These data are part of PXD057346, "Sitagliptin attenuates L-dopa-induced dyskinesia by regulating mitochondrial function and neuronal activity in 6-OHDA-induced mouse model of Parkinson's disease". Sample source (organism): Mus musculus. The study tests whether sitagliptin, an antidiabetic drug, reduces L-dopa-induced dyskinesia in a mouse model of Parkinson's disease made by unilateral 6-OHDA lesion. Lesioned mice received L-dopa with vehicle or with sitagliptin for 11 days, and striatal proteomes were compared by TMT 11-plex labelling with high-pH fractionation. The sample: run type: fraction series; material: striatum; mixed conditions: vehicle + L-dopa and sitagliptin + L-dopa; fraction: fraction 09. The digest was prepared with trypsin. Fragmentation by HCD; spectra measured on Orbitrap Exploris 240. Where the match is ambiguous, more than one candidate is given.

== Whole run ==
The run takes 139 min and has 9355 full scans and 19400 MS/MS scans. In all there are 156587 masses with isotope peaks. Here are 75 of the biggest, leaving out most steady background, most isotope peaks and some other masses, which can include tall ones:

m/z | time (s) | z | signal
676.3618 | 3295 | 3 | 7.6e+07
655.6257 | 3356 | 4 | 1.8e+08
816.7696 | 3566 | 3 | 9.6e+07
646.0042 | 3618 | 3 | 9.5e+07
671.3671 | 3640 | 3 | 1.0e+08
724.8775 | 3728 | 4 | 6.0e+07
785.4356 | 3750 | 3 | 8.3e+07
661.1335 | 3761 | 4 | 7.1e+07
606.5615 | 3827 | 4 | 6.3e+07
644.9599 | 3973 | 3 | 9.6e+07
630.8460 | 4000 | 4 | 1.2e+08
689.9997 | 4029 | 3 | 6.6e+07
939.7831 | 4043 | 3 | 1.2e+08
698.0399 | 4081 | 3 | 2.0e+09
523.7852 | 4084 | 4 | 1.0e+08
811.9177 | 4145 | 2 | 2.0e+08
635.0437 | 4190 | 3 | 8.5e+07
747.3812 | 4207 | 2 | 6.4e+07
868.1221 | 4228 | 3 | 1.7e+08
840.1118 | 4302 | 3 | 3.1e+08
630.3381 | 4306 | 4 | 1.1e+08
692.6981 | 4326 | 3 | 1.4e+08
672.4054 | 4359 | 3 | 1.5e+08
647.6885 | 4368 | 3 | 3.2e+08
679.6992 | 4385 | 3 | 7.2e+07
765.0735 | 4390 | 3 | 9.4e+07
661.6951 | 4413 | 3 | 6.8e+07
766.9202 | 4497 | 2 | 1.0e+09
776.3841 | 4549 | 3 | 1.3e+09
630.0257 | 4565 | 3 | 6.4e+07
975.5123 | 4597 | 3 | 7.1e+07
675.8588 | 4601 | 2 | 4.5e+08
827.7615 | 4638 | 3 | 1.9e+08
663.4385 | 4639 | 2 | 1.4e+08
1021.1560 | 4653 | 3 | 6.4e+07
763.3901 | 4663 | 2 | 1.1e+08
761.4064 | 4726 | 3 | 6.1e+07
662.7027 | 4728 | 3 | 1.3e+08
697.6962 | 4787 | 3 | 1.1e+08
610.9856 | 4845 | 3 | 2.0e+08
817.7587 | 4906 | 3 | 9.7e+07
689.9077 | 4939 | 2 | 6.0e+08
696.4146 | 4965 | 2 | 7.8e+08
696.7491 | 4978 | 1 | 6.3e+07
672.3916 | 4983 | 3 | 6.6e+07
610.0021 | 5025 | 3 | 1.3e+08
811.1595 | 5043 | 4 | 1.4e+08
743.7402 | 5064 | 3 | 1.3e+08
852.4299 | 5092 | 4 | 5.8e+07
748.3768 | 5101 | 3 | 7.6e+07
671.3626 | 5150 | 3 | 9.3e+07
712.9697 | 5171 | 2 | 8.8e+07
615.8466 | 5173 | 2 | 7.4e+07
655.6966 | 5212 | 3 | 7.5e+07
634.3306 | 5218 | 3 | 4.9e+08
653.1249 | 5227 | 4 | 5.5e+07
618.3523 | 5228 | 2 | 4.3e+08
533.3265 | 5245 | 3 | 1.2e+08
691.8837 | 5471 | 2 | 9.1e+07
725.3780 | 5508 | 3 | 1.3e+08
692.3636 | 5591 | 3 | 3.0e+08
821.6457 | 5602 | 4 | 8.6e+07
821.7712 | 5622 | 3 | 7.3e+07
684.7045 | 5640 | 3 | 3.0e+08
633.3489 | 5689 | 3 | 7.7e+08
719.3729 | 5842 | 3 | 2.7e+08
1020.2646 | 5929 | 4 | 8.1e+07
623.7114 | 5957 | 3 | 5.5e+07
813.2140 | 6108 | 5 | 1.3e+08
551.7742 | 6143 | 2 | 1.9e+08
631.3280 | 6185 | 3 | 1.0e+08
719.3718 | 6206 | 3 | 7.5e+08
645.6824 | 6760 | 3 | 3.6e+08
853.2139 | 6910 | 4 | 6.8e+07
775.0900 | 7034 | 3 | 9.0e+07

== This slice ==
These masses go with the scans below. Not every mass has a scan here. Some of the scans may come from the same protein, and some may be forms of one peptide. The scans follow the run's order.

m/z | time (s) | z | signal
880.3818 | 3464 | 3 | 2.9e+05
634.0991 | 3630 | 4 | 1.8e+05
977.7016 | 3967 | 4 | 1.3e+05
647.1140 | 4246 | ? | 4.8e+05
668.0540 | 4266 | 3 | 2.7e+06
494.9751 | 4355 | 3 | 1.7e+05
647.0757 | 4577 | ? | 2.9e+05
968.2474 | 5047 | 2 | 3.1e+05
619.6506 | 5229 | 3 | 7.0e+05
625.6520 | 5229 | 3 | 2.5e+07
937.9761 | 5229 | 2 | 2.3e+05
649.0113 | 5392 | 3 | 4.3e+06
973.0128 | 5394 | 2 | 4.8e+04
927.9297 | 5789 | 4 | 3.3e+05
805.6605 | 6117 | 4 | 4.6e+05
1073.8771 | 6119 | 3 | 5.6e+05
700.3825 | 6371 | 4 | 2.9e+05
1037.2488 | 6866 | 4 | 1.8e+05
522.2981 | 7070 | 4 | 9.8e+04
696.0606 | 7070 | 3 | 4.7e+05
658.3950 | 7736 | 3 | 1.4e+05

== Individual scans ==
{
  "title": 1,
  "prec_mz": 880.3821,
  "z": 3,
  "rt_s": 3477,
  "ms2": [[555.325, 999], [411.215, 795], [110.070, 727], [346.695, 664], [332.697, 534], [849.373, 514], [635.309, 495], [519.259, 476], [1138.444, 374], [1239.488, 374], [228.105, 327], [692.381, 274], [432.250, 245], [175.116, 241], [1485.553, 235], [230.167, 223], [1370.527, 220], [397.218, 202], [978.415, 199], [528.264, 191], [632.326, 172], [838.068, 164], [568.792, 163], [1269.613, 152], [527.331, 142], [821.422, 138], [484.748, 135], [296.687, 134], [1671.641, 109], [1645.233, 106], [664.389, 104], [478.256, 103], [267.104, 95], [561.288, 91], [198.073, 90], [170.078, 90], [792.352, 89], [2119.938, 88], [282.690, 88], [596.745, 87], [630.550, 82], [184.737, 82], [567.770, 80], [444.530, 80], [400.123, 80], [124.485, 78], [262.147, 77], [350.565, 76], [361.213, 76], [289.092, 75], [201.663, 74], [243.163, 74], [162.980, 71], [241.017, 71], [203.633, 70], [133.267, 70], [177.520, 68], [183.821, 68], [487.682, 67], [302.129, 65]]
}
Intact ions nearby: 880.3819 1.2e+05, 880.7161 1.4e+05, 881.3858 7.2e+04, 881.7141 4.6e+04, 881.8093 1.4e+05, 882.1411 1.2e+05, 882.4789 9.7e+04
Fragment ions: 175.12 is y1; 262.15 is y2; 361.21 is y3; 432.25 is y4; 561.29 is y5; 632.33 is y6; 792.35 is y7; 849.37 is y8; 978.42 is y9; 1138.44 is y10; 1239.49 is y11; 1370.53 is y12; 1485.55 is y13; 1671.64 is y15; 555.33 is b2; 692.38 is b3; 346.70 is b3 2+; 821.42 is b4; 411.22 is b4 2+; 484.75 is b5 2+; 528.26 is b6 2+; 1269.61 is b8; 635.31 is b8 2+; 519.26 is b6-H2O 2+; 568.79 is b7-H2O 2+; 527.33 is a2; 664.39 is a3; 267.10 is internal-HE; 289.09 is internal-GC(+57.02)A; 302.13 is internal-SVD; 110.07 is H immonium; 230.17 is cleaved tag
First choice: (+229.16)-PK(+100.02)HEFSVDMTC(+57.02)EGC(+57.02)AEAVSR
Estimated confidence: 0.90
From: Copper transport protein ATOX1 (Atox1, O08997)

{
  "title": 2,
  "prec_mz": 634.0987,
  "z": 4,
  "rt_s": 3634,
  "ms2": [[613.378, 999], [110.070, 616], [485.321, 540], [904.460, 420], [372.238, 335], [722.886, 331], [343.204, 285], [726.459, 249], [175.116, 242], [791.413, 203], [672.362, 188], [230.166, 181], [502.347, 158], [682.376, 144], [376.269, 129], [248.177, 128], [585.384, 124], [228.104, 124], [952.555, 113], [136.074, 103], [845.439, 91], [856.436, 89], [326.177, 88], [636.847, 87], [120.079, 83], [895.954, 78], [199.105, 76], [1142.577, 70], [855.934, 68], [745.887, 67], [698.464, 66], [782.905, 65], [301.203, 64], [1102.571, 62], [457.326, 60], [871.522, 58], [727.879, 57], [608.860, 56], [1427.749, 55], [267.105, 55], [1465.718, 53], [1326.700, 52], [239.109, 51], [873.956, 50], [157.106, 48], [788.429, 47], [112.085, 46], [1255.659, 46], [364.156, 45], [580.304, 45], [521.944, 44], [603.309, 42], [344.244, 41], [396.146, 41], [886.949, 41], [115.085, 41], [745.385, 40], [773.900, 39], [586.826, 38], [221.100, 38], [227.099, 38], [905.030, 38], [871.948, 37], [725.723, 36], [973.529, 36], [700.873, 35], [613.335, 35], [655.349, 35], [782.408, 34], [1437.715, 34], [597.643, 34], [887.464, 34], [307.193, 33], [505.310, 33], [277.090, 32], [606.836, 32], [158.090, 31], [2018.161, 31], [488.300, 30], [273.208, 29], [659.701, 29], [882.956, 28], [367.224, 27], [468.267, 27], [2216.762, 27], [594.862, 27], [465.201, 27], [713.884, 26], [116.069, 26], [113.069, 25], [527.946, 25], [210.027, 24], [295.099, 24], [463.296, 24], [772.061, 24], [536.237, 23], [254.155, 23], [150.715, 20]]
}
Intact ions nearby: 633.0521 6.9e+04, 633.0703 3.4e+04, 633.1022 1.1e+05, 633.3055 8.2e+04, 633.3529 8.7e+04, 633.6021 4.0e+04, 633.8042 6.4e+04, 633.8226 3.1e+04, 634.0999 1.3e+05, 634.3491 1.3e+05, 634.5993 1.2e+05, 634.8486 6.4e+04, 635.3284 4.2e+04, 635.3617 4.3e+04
Fragment ions: 175.12 is y1; 343.20 is y3; 682.38 is y6; 845.44 is y7; 580.30 is y10 2+; 636.85 is y11 2+; 672.36 is y12 2+; 722.89 is y13 2+; 791.41 is y14 2+; 527.95 is y14 3+; 855.93 is y15 2+; 904.46 is y16 2+; 603.31 is y16 3+; 301.20 is b1; 372.24 is b2; 485.32 is b3; 613.38 is b4; 726.46 is b5; 952.56 is b7; 157.11 is y1-H2O; 158.09 is y1-NH3; 326.18 is y3-NH3; 1142.58 is y10-NH3; 1255.66 is y11-NH3; 1326.70 is y12-NH3; 1427.75 is y13-NH3; 713.88 is y13-H2O 2+; 782.41 is y14-H2O 2+; 782.91 is y14-NH3 2+; 895.95 is y16-NH3 2+; 586.83 is b9-H2O 2+; 273.21 is a1; 344.24 is a2; 457.33 is a3; 585.38 is a4; 698.46 is a5; 199.11 is internal-PE-CO; 221.10 is internal-HT-H2O; 227.10 is internal-PE; 239.11 is internal-HT; 267.11 is internal-EH; 364.16 is internal-PEH; 465.20 is internal-PEHT; 536.24 is internal-PEHTA; 110.07 is H immonium; 112.09 is R-NH3 immonium; 136.07 is Y immonium; 230.17 is cleaved tag; 856.44 is y15 2+ isotope
First choice: (+229.16)-AALQIPEHTALGTRYPLEPAR
Estimated confidence: 0.99
From: Protocadherin-16 (Dchs1, E9PVD3)

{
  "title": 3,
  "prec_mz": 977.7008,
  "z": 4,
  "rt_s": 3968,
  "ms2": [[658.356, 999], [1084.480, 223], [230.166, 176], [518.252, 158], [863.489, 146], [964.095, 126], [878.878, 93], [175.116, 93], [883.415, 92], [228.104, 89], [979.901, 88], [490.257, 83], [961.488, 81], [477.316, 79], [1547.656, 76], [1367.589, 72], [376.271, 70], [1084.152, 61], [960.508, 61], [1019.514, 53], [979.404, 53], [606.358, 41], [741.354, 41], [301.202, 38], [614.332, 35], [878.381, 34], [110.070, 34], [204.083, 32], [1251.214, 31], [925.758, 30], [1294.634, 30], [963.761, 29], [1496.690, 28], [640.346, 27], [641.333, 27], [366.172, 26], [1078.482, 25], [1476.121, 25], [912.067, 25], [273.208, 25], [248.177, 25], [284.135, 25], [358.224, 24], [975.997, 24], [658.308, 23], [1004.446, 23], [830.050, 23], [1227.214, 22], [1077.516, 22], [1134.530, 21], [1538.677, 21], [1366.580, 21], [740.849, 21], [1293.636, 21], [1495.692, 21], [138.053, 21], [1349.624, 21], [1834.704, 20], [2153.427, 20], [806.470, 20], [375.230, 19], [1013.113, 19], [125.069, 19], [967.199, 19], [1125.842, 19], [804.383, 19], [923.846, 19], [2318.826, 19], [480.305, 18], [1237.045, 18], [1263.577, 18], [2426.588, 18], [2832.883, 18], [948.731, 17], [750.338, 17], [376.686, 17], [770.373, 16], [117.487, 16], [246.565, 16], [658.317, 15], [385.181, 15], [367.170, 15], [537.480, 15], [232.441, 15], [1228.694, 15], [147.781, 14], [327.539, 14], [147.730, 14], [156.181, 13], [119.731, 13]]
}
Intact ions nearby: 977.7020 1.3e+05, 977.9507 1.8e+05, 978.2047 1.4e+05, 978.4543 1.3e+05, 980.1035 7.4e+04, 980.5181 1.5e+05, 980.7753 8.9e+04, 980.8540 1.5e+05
Fragment ions: 175.12 is y1; 375.23 is y3; 658.36 is y5; 1019.51 is y8; 1263.58 is y10; 976.00 is y15 2+; 1134.53 is y18 2+; 301.20 is b1; 358.22 is b2; 518.25 is b3; 883.42 is b7; 740.85 is b13 2+; 878.38 is b15 2+; 979.40 is b17 2+; 963.76 is b24 3+; 1084.15 is b27 3+; 640.35 is y5-H2O; 641.33 is y5-NH3; 273.21 is a1; 490.26 is a3; 284.14 is internal-PW; 366.17 is internal-PPGN; 367.17 is internal-PWT-H2O; 385.18 is internal-PWT; 230.17 is cleaved tag; 979.90 is b17 2+ isotope; 1084.48 is b27 3+ isotope
First choice: (+229.16)-AGC(+57.02)PPGNPTAGRN(+0.98)C(+57.02)DSDATK(+229.16)ASEDFVDPWTVR
Estimated confidence: 0.75
Runners-up: another sequence or form (prob. 0.25)
From: Tryptophan--tRNA ligase, cytoplasmic (Wars1, P32921), if the peptide is right

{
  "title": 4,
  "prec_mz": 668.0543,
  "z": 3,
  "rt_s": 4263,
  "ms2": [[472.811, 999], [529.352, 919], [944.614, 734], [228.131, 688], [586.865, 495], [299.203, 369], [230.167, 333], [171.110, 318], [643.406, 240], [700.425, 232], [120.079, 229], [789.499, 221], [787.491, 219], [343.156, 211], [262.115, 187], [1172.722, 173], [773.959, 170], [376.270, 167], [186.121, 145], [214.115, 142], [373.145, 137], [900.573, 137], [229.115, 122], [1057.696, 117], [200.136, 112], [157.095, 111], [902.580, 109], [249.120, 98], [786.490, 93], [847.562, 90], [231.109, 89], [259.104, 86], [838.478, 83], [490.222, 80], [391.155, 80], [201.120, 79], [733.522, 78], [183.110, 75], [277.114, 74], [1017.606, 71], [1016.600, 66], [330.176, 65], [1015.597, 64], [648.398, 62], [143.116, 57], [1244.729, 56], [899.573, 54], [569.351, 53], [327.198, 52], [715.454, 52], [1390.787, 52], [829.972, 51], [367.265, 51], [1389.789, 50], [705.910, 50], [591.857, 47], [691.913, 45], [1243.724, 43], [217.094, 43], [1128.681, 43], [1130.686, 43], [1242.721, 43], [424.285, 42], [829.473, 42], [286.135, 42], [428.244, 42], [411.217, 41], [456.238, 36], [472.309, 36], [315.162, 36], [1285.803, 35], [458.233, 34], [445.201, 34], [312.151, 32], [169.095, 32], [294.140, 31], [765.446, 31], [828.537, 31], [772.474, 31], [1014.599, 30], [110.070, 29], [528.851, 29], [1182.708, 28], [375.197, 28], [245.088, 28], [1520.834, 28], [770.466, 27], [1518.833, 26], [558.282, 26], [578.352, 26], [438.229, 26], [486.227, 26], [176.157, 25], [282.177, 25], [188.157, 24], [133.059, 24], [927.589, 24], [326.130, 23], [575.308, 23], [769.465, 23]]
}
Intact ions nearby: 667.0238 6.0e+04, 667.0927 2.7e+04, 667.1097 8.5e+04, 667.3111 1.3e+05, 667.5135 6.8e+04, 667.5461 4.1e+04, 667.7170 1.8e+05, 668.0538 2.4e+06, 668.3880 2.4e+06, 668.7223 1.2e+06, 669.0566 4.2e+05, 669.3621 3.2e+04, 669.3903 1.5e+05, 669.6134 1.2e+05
Fragment ions: 376.27 is y1; 733.52 is y2; 367.27 is y2 2+; 847.56 is y3; 424.29 is y3 2+; 944.61 is y4; 472.81 is y4 2+; 1057.70 is y5; 529.35 is y5 2+; 1172.72 is y6; 586.87 is y6 2+; 1285.80 is y7; 643.41 is y7 2+; 700.43 is y8 2+; 773.96 is y9 2+; 838.48 is y10 2+; 171.11 is b2; 228.13 is b3; 327.20 is b4; 456.24 is b5; 927.59 is y4-NH3; 578.35 is y6-NH3 2+; 691.91 is y8-NH3 2+; 765.45 is y9-NH3 2+; 829.47 is y10-H2O 2+; 829.97 is y10-NH3 2+; 438.23 is b5-H2O; 143.12 is a2; 200.14 is a3; 299.20 is a4; 428.24 is a5; 157.10 is internal-GV; 201.12 is internal-VE-CO; 214.12 is internal-GGV; 229.12 is internal-VE; 249.12 is internal-EF-CO; 259.10 is internal-EF-H2O; 262.12 is internal-FN; 277.11 is internal-EF; 286.14 is internal-GVE; 343.16 is internal-NID; 373.15 is internal-EFN-H2O; 375.20 is internal-FNI; 391.16 is internal-EFN; 490.22 is internal-VEFN; 569.35 is internal-PNK(+229.16); 120.08 is F immonium; 230.17 is cleaved tag
First choice: LGGVEFNIDLPNK(+229.16)K(+229.16)
Estimated confidence: 0.99
From: Copper transport protein ATOX1 (Atox1, O08997)

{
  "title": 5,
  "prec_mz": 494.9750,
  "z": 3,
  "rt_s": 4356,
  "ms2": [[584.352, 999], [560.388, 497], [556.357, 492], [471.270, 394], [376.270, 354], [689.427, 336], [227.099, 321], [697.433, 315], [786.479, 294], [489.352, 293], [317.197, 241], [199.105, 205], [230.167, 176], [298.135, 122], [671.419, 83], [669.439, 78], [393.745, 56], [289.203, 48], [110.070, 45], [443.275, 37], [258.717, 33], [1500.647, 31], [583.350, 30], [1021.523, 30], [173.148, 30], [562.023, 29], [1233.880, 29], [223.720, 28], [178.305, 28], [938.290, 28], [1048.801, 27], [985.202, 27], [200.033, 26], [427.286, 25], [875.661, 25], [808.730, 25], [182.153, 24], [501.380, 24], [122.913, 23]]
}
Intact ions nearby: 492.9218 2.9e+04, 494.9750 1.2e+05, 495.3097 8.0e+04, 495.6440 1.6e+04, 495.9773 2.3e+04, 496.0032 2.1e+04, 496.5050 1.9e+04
Fragment ions: 376.27 is y1; 489.35 is y2; 560.39 is y3; 689.43 is y4; 786.48 is y5; 393.75 is y5 2+; 317.20 is b1; 471.27 is b3; 584.35 is b4; 697.43 is b5; 671.42 is y4-H2O; 289.20 is a1; 443.28 is a3; 556.36 is a4; 669.44 is a5; 199.11 is internal-PE-CO; 227.10 is internal-PE; 298.14 is internal-PEA; 230.17 is cleaved tag
First choice: (+229.16)-SPGLLPEALK(+229.16)
Estimated confidence: 0.99
From: FK506-binding protein-like (Fkbpl, O35450)

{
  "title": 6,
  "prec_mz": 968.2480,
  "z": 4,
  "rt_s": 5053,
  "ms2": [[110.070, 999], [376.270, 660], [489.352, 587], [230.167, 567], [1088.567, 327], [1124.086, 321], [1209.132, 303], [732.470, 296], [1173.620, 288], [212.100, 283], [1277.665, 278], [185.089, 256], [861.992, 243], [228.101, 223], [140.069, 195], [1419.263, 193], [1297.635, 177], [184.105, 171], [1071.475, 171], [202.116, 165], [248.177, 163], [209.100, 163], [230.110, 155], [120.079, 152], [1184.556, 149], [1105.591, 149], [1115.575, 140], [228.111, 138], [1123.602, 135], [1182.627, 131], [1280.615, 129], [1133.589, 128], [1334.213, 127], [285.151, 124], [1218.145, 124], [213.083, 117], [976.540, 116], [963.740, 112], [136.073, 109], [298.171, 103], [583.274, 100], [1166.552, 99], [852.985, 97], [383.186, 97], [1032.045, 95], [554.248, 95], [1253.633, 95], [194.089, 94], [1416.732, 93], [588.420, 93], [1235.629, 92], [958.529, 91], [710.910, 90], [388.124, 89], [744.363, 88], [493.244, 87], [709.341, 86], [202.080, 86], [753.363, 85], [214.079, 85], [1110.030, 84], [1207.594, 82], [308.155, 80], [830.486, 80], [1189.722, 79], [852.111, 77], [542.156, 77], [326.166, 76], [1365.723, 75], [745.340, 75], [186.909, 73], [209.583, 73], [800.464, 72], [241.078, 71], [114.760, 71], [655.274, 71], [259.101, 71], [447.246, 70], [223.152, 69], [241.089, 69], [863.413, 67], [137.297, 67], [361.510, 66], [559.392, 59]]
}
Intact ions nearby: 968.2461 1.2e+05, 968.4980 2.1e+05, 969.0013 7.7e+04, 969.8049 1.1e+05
Fragment ions: no ion series assigned
First choice: unknown

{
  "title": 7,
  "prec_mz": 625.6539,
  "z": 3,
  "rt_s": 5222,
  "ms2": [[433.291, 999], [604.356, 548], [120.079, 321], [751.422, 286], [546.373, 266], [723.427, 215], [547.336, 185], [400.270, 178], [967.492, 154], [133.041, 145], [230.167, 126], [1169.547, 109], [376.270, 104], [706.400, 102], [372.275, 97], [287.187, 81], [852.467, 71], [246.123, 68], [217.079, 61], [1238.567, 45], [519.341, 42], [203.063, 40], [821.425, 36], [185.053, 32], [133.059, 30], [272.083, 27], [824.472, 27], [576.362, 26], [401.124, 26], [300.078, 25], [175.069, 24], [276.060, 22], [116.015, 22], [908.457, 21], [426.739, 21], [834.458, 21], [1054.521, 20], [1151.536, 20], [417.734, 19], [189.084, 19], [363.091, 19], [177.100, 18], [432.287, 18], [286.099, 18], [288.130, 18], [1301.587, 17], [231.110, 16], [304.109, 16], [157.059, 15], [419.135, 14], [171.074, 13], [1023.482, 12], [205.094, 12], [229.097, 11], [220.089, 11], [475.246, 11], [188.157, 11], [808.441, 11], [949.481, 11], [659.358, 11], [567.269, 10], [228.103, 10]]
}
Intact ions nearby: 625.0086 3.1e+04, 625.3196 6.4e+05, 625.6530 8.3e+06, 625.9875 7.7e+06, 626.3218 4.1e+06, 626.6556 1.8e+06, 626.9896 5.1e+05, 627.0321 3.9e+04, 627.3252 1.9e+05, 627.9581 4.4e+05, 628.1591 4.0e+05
Fragment ions: 376.27 is y1; 433.29 is y2; 546.37 is y3; 706.40 is y4; 821.43 is y5; 908.46 is y6; 1023.48 is y7; 287.19 is b1; 400.27 is b2; 547.34 is b3; 604.36 is b4; 751.42 is b5; 852.47 is b6; 967.49 is b7; 1054.52 is b8; 1169.55 is b9; 834.46 is b6-H2O; 949.48 is b7-H2O; 1151.54 is b9-H2O; 372.28 is a2; 519.34 is a3; 576.36 is a4; 723.43 is a5; 824.47 is a6; 175.07 is internal-DS-CO; 177.10 is internal-FG-CO; 185.05 is internal-DS-H2O; 189.08 is internal-TD-CO; 203.06 is internal-DS; 205.09 is internal-FG; 217.08 is internal-TD; 276.06 is internal-DC(+57.02); 286.10 is internal-TDS-H2O; 304.11 is internal-TDS; 363.09 is internal-SDC(+57.02); 419.14 is internal-TDSD; 120.08 is F immonium; 133.04 is C(cam) immonium; 230.17 is cleaved tag
First choice: (+229.16)-GIFGFTDSDC(+57.02)IGK(+229.16)
Estimated confidence: 0.99
From: Tryptophan--tRNA ligase, cytoplasmic (Wars1, P32921)

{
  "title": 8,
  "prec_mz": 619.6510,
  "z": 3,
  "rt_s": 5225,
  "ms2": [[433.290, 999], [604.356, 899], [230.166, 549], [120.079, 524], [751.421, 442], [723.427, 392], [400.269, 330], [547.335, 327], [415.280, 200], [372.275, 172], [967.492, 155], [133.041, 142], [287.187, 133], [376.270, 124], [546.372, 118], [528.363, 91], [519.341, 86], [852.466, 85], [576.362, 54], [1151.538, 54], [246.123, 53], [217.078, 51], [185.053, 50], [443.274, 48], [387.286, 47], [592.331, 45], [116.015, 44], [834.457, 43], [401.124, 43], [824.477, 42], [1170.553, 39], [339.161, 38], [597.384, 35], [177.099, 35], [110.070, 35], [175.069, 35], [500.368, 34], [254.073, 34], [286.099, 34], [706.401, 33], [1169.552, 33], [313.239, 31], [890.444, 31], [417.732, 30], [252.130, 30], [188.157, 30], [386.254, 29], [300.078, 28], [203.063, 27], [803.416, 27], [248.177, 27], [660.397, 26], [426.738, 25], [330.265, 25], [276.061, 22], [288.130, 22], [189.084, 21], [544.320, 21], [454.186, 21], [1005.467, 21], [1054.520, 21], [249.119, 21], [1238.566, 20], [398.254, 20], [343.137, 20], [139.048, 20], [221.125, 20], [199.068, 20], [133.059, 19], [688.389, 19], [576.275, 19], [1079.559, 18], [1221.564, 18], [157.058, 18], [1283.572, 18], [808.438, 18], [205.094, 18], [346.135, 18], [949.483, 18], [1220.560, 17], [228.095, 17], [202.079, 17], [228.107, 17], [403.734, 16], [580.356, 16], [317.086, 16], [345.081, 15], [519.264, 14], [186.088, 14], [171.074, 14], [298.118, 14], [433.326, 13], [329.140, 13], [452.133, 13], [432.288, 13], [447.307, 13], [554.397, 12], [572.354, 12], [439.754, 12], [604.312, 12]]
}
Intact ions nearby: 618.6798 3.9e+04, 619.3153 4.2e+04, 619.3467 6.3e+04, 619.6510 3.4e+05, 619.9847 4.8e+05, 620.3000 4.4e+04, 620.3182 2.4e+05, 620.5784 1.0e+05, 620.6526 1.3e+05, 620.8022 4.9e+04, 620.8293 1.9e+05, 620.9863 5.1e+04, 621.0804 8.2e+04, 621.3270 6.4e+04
Relative to scan 7, the neutral mass is about 18.01 Da lighter. Shared peaks include scan 7's b5, b6, b7, b8, y1, y2, y3 and y4. Shifted by that mass: that scan's b9 to 1151.54, y5 to 803.42, y6 to 890.44, y7 to 1005.47.
Fragment ions: 376.27 is y1; 433.29 is y2; 546.37 is y3; 706.40 is y4; 803.42 is y5; 890.44 is y6; 1005.47 is y7; 287.19 is b1; 400.27 is b2; 547.34 is b3; 604.36 is b4; 751.42 is b5; 852.47 is b6; 967.49 is b7; 1054.52 is b8; 1151.54 is b9; 415.28 is y2-H2O; 528.36 is y3-H2O; 688.39 is y4-H2O; 834.46 is b6-H2O; 949.48 is b7-H2O; 372.28 is a2; 519.34 is a3; 576.36 is a4; 723.43 is a5; 824.48 is a6; 157.06 is internal-SD(-18.01)-CO; 175.07 is internal-DS-CO; 177.10 is internal-FG-CO; 185.05 is internal-SD(-18.01); 189.08 is internal-TD-CO; 199.07 is internal-TD-H2O; 203.06 is internal-DS; 205.09 is internal-FG; 217.08 is internal-TD; 221.13 is internal-FT-CO; 249.12 is internal-FT; 300.08 is internal-DSD(-18.01); 345.08 is internal-SD(-18.01)C(+57.02); 401.12 is internal-TDSD(-18.01); 120.08 is F immonium; 133.04 is C(cam) immonium; 230.17 is cleaved tag
First choice: (+229.16)-GIFGFTDSD(-18.01)C(+57.02)IGK(+229.16)
Estimated confidence: 0.80
Runners-up: (+229.16)-GIFGFTDS(-18.01)DC(+57.02)IGK(+229.16) (prob. 0.05)
Same sequence; the site is what is uncertain.
From: Tryptophan--tRNA ligase, cytoplasmic (Wars1, P32921)

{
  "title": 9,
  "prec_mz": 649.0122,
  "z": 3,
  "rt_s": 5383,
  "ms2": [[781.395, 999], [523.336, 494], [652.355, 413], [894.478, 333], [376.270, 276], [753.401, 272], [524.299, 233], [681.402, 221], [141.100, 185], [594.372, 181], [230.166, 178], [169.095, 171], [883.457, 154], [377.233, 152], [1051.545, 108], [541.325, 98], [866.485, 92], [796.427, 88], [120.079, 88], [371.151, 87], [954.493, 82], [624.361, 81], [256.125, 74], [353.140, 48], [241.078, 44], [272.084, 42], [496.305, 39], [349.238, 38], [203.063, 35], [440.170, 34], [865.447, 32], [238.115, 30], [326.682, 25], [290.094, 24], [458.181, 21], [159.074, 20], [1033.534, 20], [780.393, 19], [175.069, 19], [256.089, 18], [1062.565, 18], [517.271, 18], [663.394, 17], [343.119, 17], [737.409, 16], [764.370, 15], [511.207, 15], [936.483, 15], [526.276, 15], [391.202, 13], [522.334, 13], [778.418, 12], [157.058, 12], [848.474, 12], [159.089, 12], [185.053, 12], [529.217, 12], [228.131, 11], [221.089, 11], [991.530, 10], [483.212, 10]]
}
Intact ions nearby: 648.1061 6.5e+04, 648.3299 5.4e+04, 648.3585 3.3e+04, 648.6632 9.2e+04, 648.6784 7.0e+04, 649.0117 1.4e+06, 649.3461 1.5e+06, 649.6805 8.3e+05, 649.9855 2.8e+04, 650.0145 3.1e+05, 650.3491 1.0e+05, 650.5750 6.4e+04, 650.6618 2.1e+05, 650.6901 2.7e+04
Fragment ions: 376.27 is y1; 523.34 is y2; 594.37 is y3; 681.40 is y4; 796.43 is y5; 883.46 is y6; 954.49 is y7; 1051.55 is y8; 526.28 is y8 2+; 377.23 is b1; 524.30 is b2; 652.36 is b3; 781.40 is b4; 894.48 is b5; 991.53 is b6; 1062.57 is b7; 663.39 is y4-H2O; 778.42 is y5-H2O; 865.45 is y6-H2O; 936.48 is y7-H2O; 1033.53 is y8-H2O; 517.27 is y8-H2O 2+; 764.37 is b4-NH3; 349.24 is a1; 496.31 is a2; 624.36 is a3; 753.40 is a4; 866.49 is a5; 141.10 is internal-PA-CO; 159.07 is internal-AS; 169.10 is internal-PA; 175.07 is internal-SD-CO; 185.05 is internal-SD-H2O; 203.06 is internal-SD; 238.12 is internal-PAS-H2O; 256.13 is internal-PAS; 272.08 is internal-SDS-H2O; 290.09 is internal-SDS; 371.15 is internal-PASD; 458.18 is internal-PASDS; 529.22 is internal-PASDSA; 120.08 is F immonium; 230.17 is cleaved tag
First choice: (+229.16)-FFQELPASDSAFK(+229.16)
Estimated confidence: 0.99
From: Pyridoxal-dependent decarboxylase domain-containing protein 1 (Pdxdc1, Q99K01)

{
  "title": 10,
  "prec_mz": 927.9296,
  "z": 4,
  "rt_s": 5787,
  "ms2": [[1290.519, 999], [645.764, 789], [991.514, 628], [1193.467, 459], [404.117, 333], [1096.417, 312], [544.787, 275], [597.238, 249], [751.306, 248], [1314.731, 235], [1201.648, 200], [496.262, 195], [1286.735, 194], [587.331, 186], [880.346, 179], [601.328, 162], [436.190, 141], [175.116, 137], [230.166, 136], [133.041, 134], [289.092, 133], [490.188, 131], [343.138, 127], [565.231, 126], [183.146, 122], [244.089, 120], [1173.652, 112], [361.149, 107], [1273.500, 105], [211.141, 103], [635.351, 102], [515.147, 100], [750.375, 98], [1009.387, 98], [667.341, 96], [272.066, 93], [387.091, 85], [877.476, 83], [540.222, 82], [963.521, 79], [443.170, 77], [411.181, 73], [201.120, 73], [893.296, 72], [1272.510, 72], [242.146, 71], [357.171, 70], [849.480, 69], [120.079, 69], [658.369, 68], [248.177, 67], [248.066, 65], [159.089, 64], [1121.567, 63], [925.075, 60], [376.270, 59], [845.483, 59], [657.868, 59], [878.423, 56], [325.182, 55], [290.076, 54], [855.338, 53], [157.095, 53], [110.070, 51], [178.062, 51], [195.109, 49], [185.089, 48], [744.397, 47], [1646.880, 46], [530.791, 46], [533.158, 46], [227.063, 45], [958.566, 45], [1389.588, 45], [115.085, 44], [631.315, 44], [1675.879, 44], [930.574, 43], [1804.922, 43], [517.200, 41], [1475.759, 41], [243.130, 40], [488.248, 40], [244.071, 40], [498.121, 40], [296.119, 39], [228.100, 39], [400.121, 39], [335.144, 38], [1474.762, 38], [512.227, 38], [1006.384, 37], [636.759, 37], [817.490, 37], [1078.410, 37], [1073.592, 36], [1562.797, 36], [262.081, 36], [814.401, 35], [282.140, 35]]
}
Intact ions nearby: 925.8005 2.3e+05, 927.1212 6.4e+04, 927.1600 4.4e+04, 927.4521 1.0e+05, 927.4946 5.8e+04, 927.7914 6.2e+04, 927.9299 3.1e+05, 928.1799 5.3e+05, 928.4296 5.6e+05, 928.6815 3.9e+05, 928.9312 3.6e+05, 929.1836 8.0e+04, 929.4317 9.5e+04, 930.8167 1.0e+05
Fragment ions: 175.12 is y1; 335.14 is y2; 436.19 is y3; 565.23 is y4; 751.31 is y5; 880.35 is y6; 1009.39 is y7; 1096.42 is y8; 1193.47 is y9; 597.24 is y9 2+; 1290.52 is y10; 645.76 is y10 2+; 1389.59 is y11; 242.15 is b2; 357.17 is b3; 667.34 is b6; 877.48 is b8; 991.51 is b9; 496.26 is b9 2+; 544.79 is b10 2+; 1201.65 is b11; 601.33 is b11 2+; 1314.73 is b12; 657.87 is b12 2+; 1474.76 is b13; 1078.41 is y8-H2O; 1272.51 is y10-H2O; 1273.50 is y10-NH3; 636.76 is y10-H2O 2+; 849.48 is a8; 963.52 is a9; 1173.65 is a11; 1286.74 is a12; 157.10 is internal-PS-CO; 183.15 is internal-PI-CO; 185.09 is internal-PS; 195.11 is internal-PP; 201.12 is internal-SL; 211.14 is internal-PI; 243.13 is internal-LE; 244.07 is internal-TC(+57.02)-H2O; 244.09 is internal-QD; 248.07 is internal-C(+57.02)S; 262.08 is internal-TC(+57.02); 272.07 is internal-EC(+57.02)-H2O; 282.14 is internal-PPS; 289.09 is internal-C(+57.02)Q; 290.08 is internal-EC(+57.02); 325.18 is internal-PIN; 343.14 is internal-IC(+57.02)S-H2O; 361.15 is internal-IC(+57.02)S; 404.12 is internal-C(+57.02)QD; 411.18 is internal-PPSE; 443.17 is internal-PSEE; 490.19 is internal-C(+57.02)SLE; 517.20 is internal-C(+57.02)QDL; 533.16 is internal-EC(+57.02)QD; 540.22 is internal-PPSEE; 133.04 is C(cam) immonium; 159.09 is W immonium; 658.37 is b12 2+ isotope; 1475.76 is b13 isotope
First choice: IQDGPRPINPLIC(+57.02)SLEC(+57.02)QDLVPPSEEWETC(+57.02)R
Estimated confidence: 0.99
From: Proenkephalin-B (Pdyn, O35852)

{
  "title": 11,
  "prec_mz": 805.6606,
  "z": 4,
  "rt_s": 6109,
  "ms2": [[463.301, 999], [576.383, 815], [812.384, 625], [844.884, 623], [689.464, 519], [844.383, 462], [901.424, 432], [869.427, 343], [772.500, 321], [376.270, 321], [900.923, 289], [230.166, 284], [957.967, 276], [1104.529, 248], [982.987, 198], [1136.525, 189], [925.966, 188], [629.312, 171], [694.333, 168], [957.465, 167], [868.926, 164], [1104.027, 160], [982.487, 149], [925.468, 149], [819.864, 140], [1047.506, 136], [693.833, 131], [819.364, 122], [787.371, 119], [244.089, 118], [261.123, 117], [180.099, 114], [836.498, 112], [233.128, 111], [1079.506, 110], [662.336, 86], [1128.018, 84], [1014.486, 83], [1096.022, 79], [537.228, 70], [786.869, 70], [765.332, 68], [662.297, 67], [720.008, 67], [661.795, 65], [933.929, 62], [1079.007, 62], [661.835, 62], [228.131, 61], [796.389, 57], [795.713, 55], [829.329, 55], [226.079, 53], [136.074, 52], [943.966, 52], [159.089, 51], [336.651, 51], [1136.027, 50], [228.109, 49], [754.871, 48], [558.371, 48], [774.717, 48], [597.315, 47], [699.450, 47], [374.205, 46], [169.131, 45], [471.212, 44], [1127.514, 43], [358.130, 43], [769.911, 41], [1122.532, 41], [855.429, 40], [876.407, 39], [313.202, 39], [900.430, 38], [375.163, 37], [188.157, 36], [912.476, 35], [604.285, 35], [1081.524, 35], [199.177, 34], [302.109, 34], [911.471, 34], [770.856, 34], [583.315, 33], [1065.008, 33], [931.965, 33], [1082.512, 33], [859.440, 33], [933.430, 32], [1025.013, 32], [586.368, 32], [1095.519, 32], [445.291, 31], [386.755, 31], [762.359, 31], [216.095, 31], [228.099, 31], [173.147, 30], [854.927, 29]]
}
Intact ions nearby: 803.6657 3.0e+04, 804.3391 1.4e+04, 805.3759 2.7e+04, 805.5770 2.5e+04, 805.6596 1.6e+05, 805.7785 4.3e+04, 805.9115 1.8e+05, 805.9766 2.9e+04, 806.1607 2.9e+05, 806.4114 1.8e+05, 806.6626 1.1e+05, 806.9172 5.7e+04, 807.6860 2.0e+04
Fragment ions: 376.27 is y1; 463.30 is y2; 576.38 is y3; 689.46 is y4; 836.50 is y5; 537.23 is b2; 829.33 is b4; 629.31 is b6 2+; 693.83 is b7 2+; 786.87 is b8 2+; 844.38 is b9 2+; 900.92 is b10 2+; 957.47 is b11 2+; 1014.49 is b12 2+; 1079.01 is b13 2+; 1136.03 is b14 2+; 445.29 is y2-H2O; 558.37 is y3-H2O; 772.50 is y5-CH4SO; 765.33 is b4-CH4SO; 1127.51 is b14-NH3 2+; 358.13 is internal-NEN; 374.21 is internal-IM(+15.99)L; 375.16 is internal-NIM(+15.99); 471.21 is internal-LNEN; 136.07 is Y immonium; 159.09 is W immonium; 230.17 is cleaved tag; 694.33 is b7 2+ isotope; 787.37 is b8 2+ isotope; 844.88 is b9 2+ isotope; 901.42 is b10 2+ isotope; 957.97 is b11 2+ isotope; 1079.51 is b13 2+ isotope; 1128.02 is b14-NH3 2+ isotope
First choice: (+229.16)-M(+15.99)C(+57.02)YEAK(+229.16)EWDLLNENIM(+15.99)LLSK(+229.16)
Estimated confidence: 0.99
From: 26S proteasome non-ATPase regulatory subunit 12 (Psmd12, Q9D8W5)

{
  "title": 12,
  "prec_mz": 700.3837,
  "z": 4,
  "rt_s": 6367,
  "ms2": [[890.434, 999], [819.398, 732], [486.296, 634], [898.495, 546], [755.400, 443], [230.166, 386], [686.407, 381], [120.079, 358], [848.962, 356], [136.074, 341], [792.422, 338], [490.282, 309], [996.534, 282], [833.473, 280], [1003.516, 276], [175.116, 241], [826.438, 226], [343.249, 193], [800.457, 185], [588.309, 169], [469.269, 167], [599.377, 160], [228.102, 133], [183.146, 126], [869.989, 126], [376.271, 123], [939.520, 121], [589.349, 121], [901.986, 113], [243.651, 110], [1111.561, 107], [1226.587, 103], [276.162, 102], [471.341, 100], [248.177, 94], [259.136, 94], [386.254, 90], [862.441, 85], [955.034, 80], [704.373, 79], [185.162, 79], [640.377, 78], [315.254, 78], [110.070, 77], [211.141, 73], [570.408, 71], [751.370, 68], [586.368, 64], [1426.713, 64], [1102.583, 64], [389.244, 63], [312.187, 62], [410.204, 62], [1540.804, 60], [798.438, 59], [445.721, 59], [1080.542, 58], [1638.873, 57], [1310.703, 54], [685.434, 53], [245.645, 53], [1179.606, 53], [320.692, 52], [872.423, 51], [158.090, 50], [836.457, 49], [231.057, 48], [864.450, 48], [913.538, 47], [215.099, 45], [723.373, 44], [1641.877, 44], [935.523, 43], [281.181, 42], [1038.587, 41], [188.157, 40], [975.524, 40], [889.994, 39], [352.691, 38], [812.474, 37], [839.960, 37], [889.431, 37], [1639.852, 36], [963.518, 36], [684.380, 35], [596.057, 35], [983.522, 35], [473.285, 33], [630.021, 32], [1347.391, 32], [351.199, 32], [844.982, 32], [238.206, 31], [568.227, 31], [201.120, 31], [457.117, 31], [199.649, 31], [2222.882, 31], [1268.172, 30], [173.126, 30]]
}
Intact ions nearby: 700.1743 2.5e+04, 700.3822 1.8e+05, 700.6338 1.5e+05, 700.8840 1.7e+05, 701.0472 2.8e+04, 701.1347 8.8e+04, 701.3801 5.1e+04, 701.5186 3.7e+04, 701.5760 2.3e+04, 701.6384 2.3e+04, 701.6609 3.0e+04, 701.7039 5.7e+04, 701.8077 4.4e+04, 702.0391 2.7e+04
Fragment ions: 175.12 is y1; 276.16 is y2; 389.24 is y3; 486.30 is y4; 243.65 is y4 2+; 599.38 is y5; 686.41 is y6; 833.47 is y7; 996.53 is y8; 1111.56 is y9; 1226.59 is y10; 792.42 is y11 2+; 848.96 is y12 2+; 898.50 is y13 2+; 955.03 is y14 2+; 343.25 is b1; 490.28 is b2; 589.35 is b3; 704.37 is b4; 819.40 is b5; 890.43 is b6; 1003.52 is b7; 1102.58 is b8; 901.99 is b12 2+; 983.52 is b13 2+; 158.09 is y1-NH3; 259.14 is y2-NH3; 469.27 is y4-NH3; 839.96 is y12-H2O 2+; 640.38 is b4-CH4SO; 755.40 is b5-CH4SO; 826.44 is b6-CH4SO; 872.42 is b6-H2O; 939.52 is b7-CH4SO; 1038.59 is b8-CH4SO; 315.25 is a1; 862.44 is a6; 975.52 is a7; 684.38 is precursor-CH4SO 4+; 173.13 is internal-SL-CO; 183.15 is internal-LP-CO; 201.12 is internal-SL; 211.14 is internal-LP; 215.10 is internal-VD; 231.06 is internal-DD; 312.19 is internal-PIT; 471.34 is internal-IK(+229.16); 473.29 is internal-K(+229.16)D; 570.41 is internal-VIK(+229.16); 586.37 is internal-IK(+229.16)D; 588.31 is internal-K(+229.16)DD; 685.43 is internal-VIK(+229.16)D; 751.37 is internal-K(+229.16)DDY; 120.08 is F immonium; 136.07 is Y immonium; 230.17 is cleaved tag
First choice: (+229.16)-IM(+15.99)VDDAIVIK(+229.16)DDYFSLPITR
Estimated confidence: 0.99
From: Autophagy-related protein 2 homolog B (Atg2b, Q80XK6)

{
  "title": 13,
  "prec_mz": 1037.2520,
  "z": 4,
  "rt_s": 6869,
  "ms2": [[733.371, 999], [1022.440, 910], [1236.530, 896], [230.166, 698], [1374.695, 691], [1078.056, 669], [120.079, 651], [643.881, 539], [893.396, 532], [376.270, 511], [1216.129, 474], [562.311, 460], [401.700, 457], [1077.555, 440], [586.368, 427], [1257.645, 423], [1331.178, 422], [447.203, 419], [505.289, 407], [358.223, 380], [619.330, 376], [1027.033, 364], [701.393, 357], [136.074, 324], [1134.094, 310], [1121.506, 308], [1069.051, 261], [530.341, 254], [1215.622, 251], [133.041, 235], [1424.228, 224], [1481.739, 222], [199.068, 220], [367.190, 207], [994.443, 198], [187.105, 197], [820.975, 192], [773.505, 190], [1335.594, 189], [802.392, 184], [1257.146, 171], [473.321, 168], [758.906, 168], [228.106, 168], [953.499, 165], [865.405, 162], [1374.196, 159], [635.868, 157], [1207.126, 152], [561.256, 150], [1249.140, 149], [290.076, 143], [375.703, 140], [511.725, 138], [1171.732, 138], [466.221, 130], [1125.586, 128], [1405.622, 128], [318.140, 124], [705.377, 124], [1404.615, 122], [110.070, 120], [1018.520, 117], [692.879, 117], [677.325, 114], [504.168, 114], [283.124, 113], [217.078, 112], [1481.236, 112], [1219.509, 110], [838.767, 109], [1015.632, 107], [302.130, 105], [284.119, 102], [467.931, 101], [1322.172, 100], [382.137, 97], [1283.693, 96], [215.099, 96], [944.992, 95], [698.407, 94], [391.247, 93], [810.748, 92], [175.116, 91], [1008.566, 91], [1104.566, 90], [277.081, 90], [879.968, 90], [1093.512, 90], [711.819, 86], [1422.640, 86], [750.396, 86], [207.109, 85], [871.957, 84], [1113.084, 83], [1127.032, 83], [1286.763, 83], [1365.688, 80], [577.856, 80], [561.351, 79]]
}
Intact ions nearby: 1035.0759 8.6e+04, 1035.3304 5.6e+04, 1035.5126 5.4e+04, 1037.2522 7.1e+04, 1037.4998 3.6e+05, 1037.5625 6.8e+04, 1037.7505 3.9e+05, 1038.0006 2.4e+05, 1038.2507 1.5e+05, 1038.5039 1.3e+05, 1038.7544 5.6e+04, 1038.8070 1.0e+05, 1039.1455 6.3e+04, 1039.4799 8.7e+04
Fragment ions: 376.27 is y1; 773.51 is y4; 1015.63 is y6; 1171.73 is y7; 586.37 is y7 2+; 391.25 is y7 3+; 1286.76 is y8; 643.88 is y8 2+; 701.39 is y9 2+; 467.93 is y9 3+; 758.91 is y10 2+; 879.97 is y12 2+; 953.50 is y13 2+; 1027.03 is y14 2+; 1077.56 is y15 2+; 1134.09 is y16 2+; 1215.62 is y17 2+; 810.75 is y17 3+; 358.22 is b1; 505.29 is b2; 562.31 is b3; 619.33 is b4; 733.37 is b5; 893.40 is b6; 1022.44 is b7; 1121.51 is b8; 1236.53 is b9; 1335.59 is b10; 1422.64 is b11; 577.86 is y7-NH3 2+; 692.88 is y9-NH3 2+; 750.40 is y10-NH3 2+; 944.99 is y13-NH3 2+; 1018.52 is y14-NH3 2+; 1069.05 is y15-NH3 2+; 1125.59 is y16-NH3 2+; 1219.51 is b9-NH3; 1404.62 is b11-H2O; 705.38 is a5; 865.41 is a6; 994.44 is a7; 1093.51 is a8; 187.11 is internal-VS; 215.10 is internal-VD; 284.12 is internal-DVS-H2O; 290.08 is internal-C(+57.02)E; 302.13 is internal-DVS; 382.14 is internal-SFM(+15.99); 504.17 is internal-C(+57.02)EVD; 120.08 is F immonium; 133.04 is C(cam) immonium; 136.07 is Y immonium; 230.17 is cleaved tag; 1078.06 is y15 2+ isotope; 1216.13 is y17 2+ isotope; 1405.62 is b11-H2O isotope
First choice: (+229.16)-QFGGNC(+57.02)EVDVSFM(+15.99)YLTFFLEDDDRLEQIRK(+229.16)
Estimated confidence: 0.99
From: Tryptophan--tRNA ligase, cytoplasmic (Wars1, P32921)

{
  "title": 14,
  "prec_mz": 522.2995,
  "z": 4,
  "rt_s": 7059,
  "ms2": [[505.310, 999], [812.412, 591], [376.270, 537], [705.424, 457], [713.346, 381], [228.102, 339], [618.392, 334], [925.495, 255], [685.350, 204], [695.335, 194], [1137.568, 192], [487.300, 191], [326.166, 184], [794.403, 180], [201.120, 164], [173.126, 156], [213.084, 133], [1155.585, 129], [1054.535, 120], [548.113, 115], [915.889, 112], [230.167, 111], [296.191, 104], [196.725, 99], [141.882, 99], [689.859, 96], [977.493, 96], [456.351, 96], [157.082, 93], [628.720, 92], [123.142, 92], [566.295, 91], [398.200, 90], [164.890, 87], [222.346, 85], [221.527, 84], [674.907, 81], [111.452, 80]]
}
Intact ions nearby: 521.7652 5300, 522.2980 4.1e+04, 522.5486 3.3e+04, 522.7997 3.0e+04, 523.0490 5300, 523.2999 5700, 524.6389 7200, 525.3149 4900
Fragment ions: 376.27 is y1; 505.31 is y2; 618.39 is y3; 705.42 is y4; 713.35 is b6; 812.41 is b7; 925.50 is b8; 1054.54 is b9; 1155.59 is b10; 487.30 is y2-H2O; 566.30 is b5-H2O; 695.34 is b6-H2O; 794.40 is b7-H2O; 398.20 is b7-NH3 2+; 1137.57 is b10-H2O; 685.35 is a6; 173.13 is internal-LS-CO; 201.12 is internal-LS; 230.17 is cleaved tag
First choice: EGRLQEVIETLLSLEK(+229.16)
Estimated confidence: 0.99
From: 26S proteasome non-ATPase regulatory subunit 12 (Psmd12, Q9D8W5)

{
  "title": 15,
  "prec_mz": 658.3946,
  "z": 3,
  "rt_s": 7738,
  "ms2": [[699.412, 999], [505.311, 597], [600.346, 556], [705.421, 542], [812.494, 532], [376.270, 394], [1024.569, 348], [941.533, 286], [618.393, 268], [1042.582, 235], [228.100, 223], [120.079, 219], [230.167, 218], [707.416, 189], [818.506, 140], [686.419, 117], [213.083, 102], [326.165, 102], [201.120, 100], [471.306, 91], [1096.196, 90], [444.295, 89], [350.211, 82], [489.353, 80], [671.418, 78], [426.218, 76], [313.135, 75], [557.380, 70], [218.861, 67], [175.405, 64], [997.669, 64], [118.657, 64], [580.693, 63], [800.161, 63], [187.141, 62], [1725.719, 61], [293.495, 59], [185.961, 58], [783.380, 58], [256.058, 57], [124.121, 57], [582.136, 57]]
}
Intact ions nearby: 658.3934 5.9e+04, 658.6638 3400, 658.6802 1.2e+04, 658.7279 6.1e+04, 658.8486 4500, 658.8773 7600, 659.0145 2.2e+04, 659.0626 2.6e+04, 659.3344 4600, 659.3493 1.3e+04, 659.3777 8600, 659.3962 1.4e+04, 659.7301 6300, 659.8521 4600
Against scan 14, the neutral mass is about 113.01 Da lighter. Recurring here: that scan's y1, y2, y3 and y4. Shifted by that mass: scan 14's b6 to 600.35 (b3 here), b7 to 699.41 (b4 here), b8 to 812.49 (b5 here), b9 to 941.53 (b6 here), b10 to 1042.58 (b7 here).
Fragment ions: 376.27 is y1; 505.31 is y2; 618.39 is y3; 705.42 is y4; 818.51 is y5; 471.31 is b2; 600.35 is b3; 699.41 is b4; 812.49 is b5; 941.53 is b6; 1042.58 is b7; 1024.57 is b7-H2O; 671.42 is a4; 201.12 is internal-LS; 230.17 is cleaved tag
First choice: (+229.16)-LQEVIETLLSLEK(+229.16)
Estimated confidence: 0.99
From: 26S proteasome non-ATPase regulatory subunit 12 (Psmd12, Q9D8W5)

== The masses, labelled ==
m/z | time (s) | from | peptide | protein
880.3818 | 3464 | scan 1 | (+229.16)-PK(+100.02)HEFSVDMTC(+57.02)EGC(+57.02)AEAVSR | Atox1
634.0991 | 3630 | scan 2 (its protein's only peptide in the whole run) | (+229.16)-AALQIPEHTALGTRYPLEPAR | Dchs1 (rests on one peptide)
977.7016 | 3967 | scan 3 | (+229.16)-AGC(+57.02)PPGNPTAGRN(+0.98)C(+57.02)DSDATK(+229.16)ASEDFVDPWTVR (uncertain) | Wars1, if the peptide is right
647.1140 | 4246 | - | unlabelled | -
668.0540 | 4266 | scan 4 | LGGVEFNIDLPNK(+229.16)K(+229.16) | Atox1
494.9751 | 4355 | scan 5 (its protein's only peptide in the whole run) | (+229.16)-SPGLLPEALK(+229.16) | Fkbpl (rests on one peptide)
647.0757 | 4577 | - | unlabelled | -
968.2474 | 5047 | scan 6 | unlabelled | -
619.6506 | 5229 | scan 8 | (+229.16)-GIFGFTDSD(-18.01)C(+57.02)IGK(+229.16) (site uncertain) | Wars1
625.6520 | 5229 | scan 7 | (+229.16)-GIFGFTDSDC(+57.02)IGK(+229.16) | Wars1
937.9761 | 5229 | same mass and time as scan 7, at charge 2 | (+229.16)-GIFGFTDSDC(+57.02)IGK(+229.16) | Wars1
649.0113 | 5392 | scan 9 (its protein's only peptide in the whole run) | (+229.16)-FFQELPASDSAFK(+229.16) | Pdxdc1 (rests on one peptide)
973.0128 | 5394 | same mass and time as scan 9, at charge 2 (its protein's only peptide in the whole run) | (+229.16)-FFQELPASDSAFK(+229.16) | Pdxdc1 (rests on one peptide)
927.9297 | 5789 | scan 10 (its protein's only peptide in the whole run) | IQDGPRPINPLIC(+57.02)SLEC(+57.02)QDLVPPSEEWETC(+57.02)R | Pdyn (rests on one peptide)
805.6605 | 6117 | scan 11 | (+229.16)-M(+15.99)C(+57.02)YEAK(+229.16)EWDLLNENIM(+15.99)LLSK(+229.16) | Psmd12
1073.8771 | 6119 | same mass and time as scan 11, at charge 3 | (+229.16)-M(+15.99)C(+57.02)YEAK(+229.16)EWDLLNENIM(+15.99)LLSK(+229.16) | Psmd12
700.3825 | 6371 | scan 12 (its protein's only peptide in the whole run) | (+229.16)-IM(+15.99)VDDAIVIK(+229.16)DDYFSLPITR | Atg2b (rests on one peptide)
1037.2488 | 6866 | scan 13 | (+229.16)-QFGGNC(+57.02)EVDVSFM(+15.99)YLTFFLEDDDRLEQIRK(+229.16) | Wars1
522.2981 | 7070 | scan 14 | EGRLQEVIETLLSLEK(+229.16) | Psmd12
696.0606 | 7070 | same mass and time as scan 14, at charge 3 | EGRLQEVIETLLSLEK(+229.16) | Psmd12
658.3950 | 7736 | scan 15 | (+229.16)-LQEVIETLLSLEK(+229.16) | Psmd12

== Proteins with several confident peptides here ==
- Scans 1 and 4: 2 peptides of Copper transport protein ATOX1 (Atox1, O08997). These scans cover residues 2-21 and 26-39 of its 68 residues.
- Scans 7, 8 and 13: 2 peptides of Tryptophan--tRNA ligase, cytoplasmic (Wars1, P32921). These scans cover residues 269-281 and 393-422 of its 481 residues. Scan 3 may belong here too.
- Scans 11, 14 and 15: 3 peptides of 26S proteasome non-ATPase regulatory subunit 12 (Psmd12, Q9D8W5). These scans cover residues 37-52 and 73-92 of its 456 residues.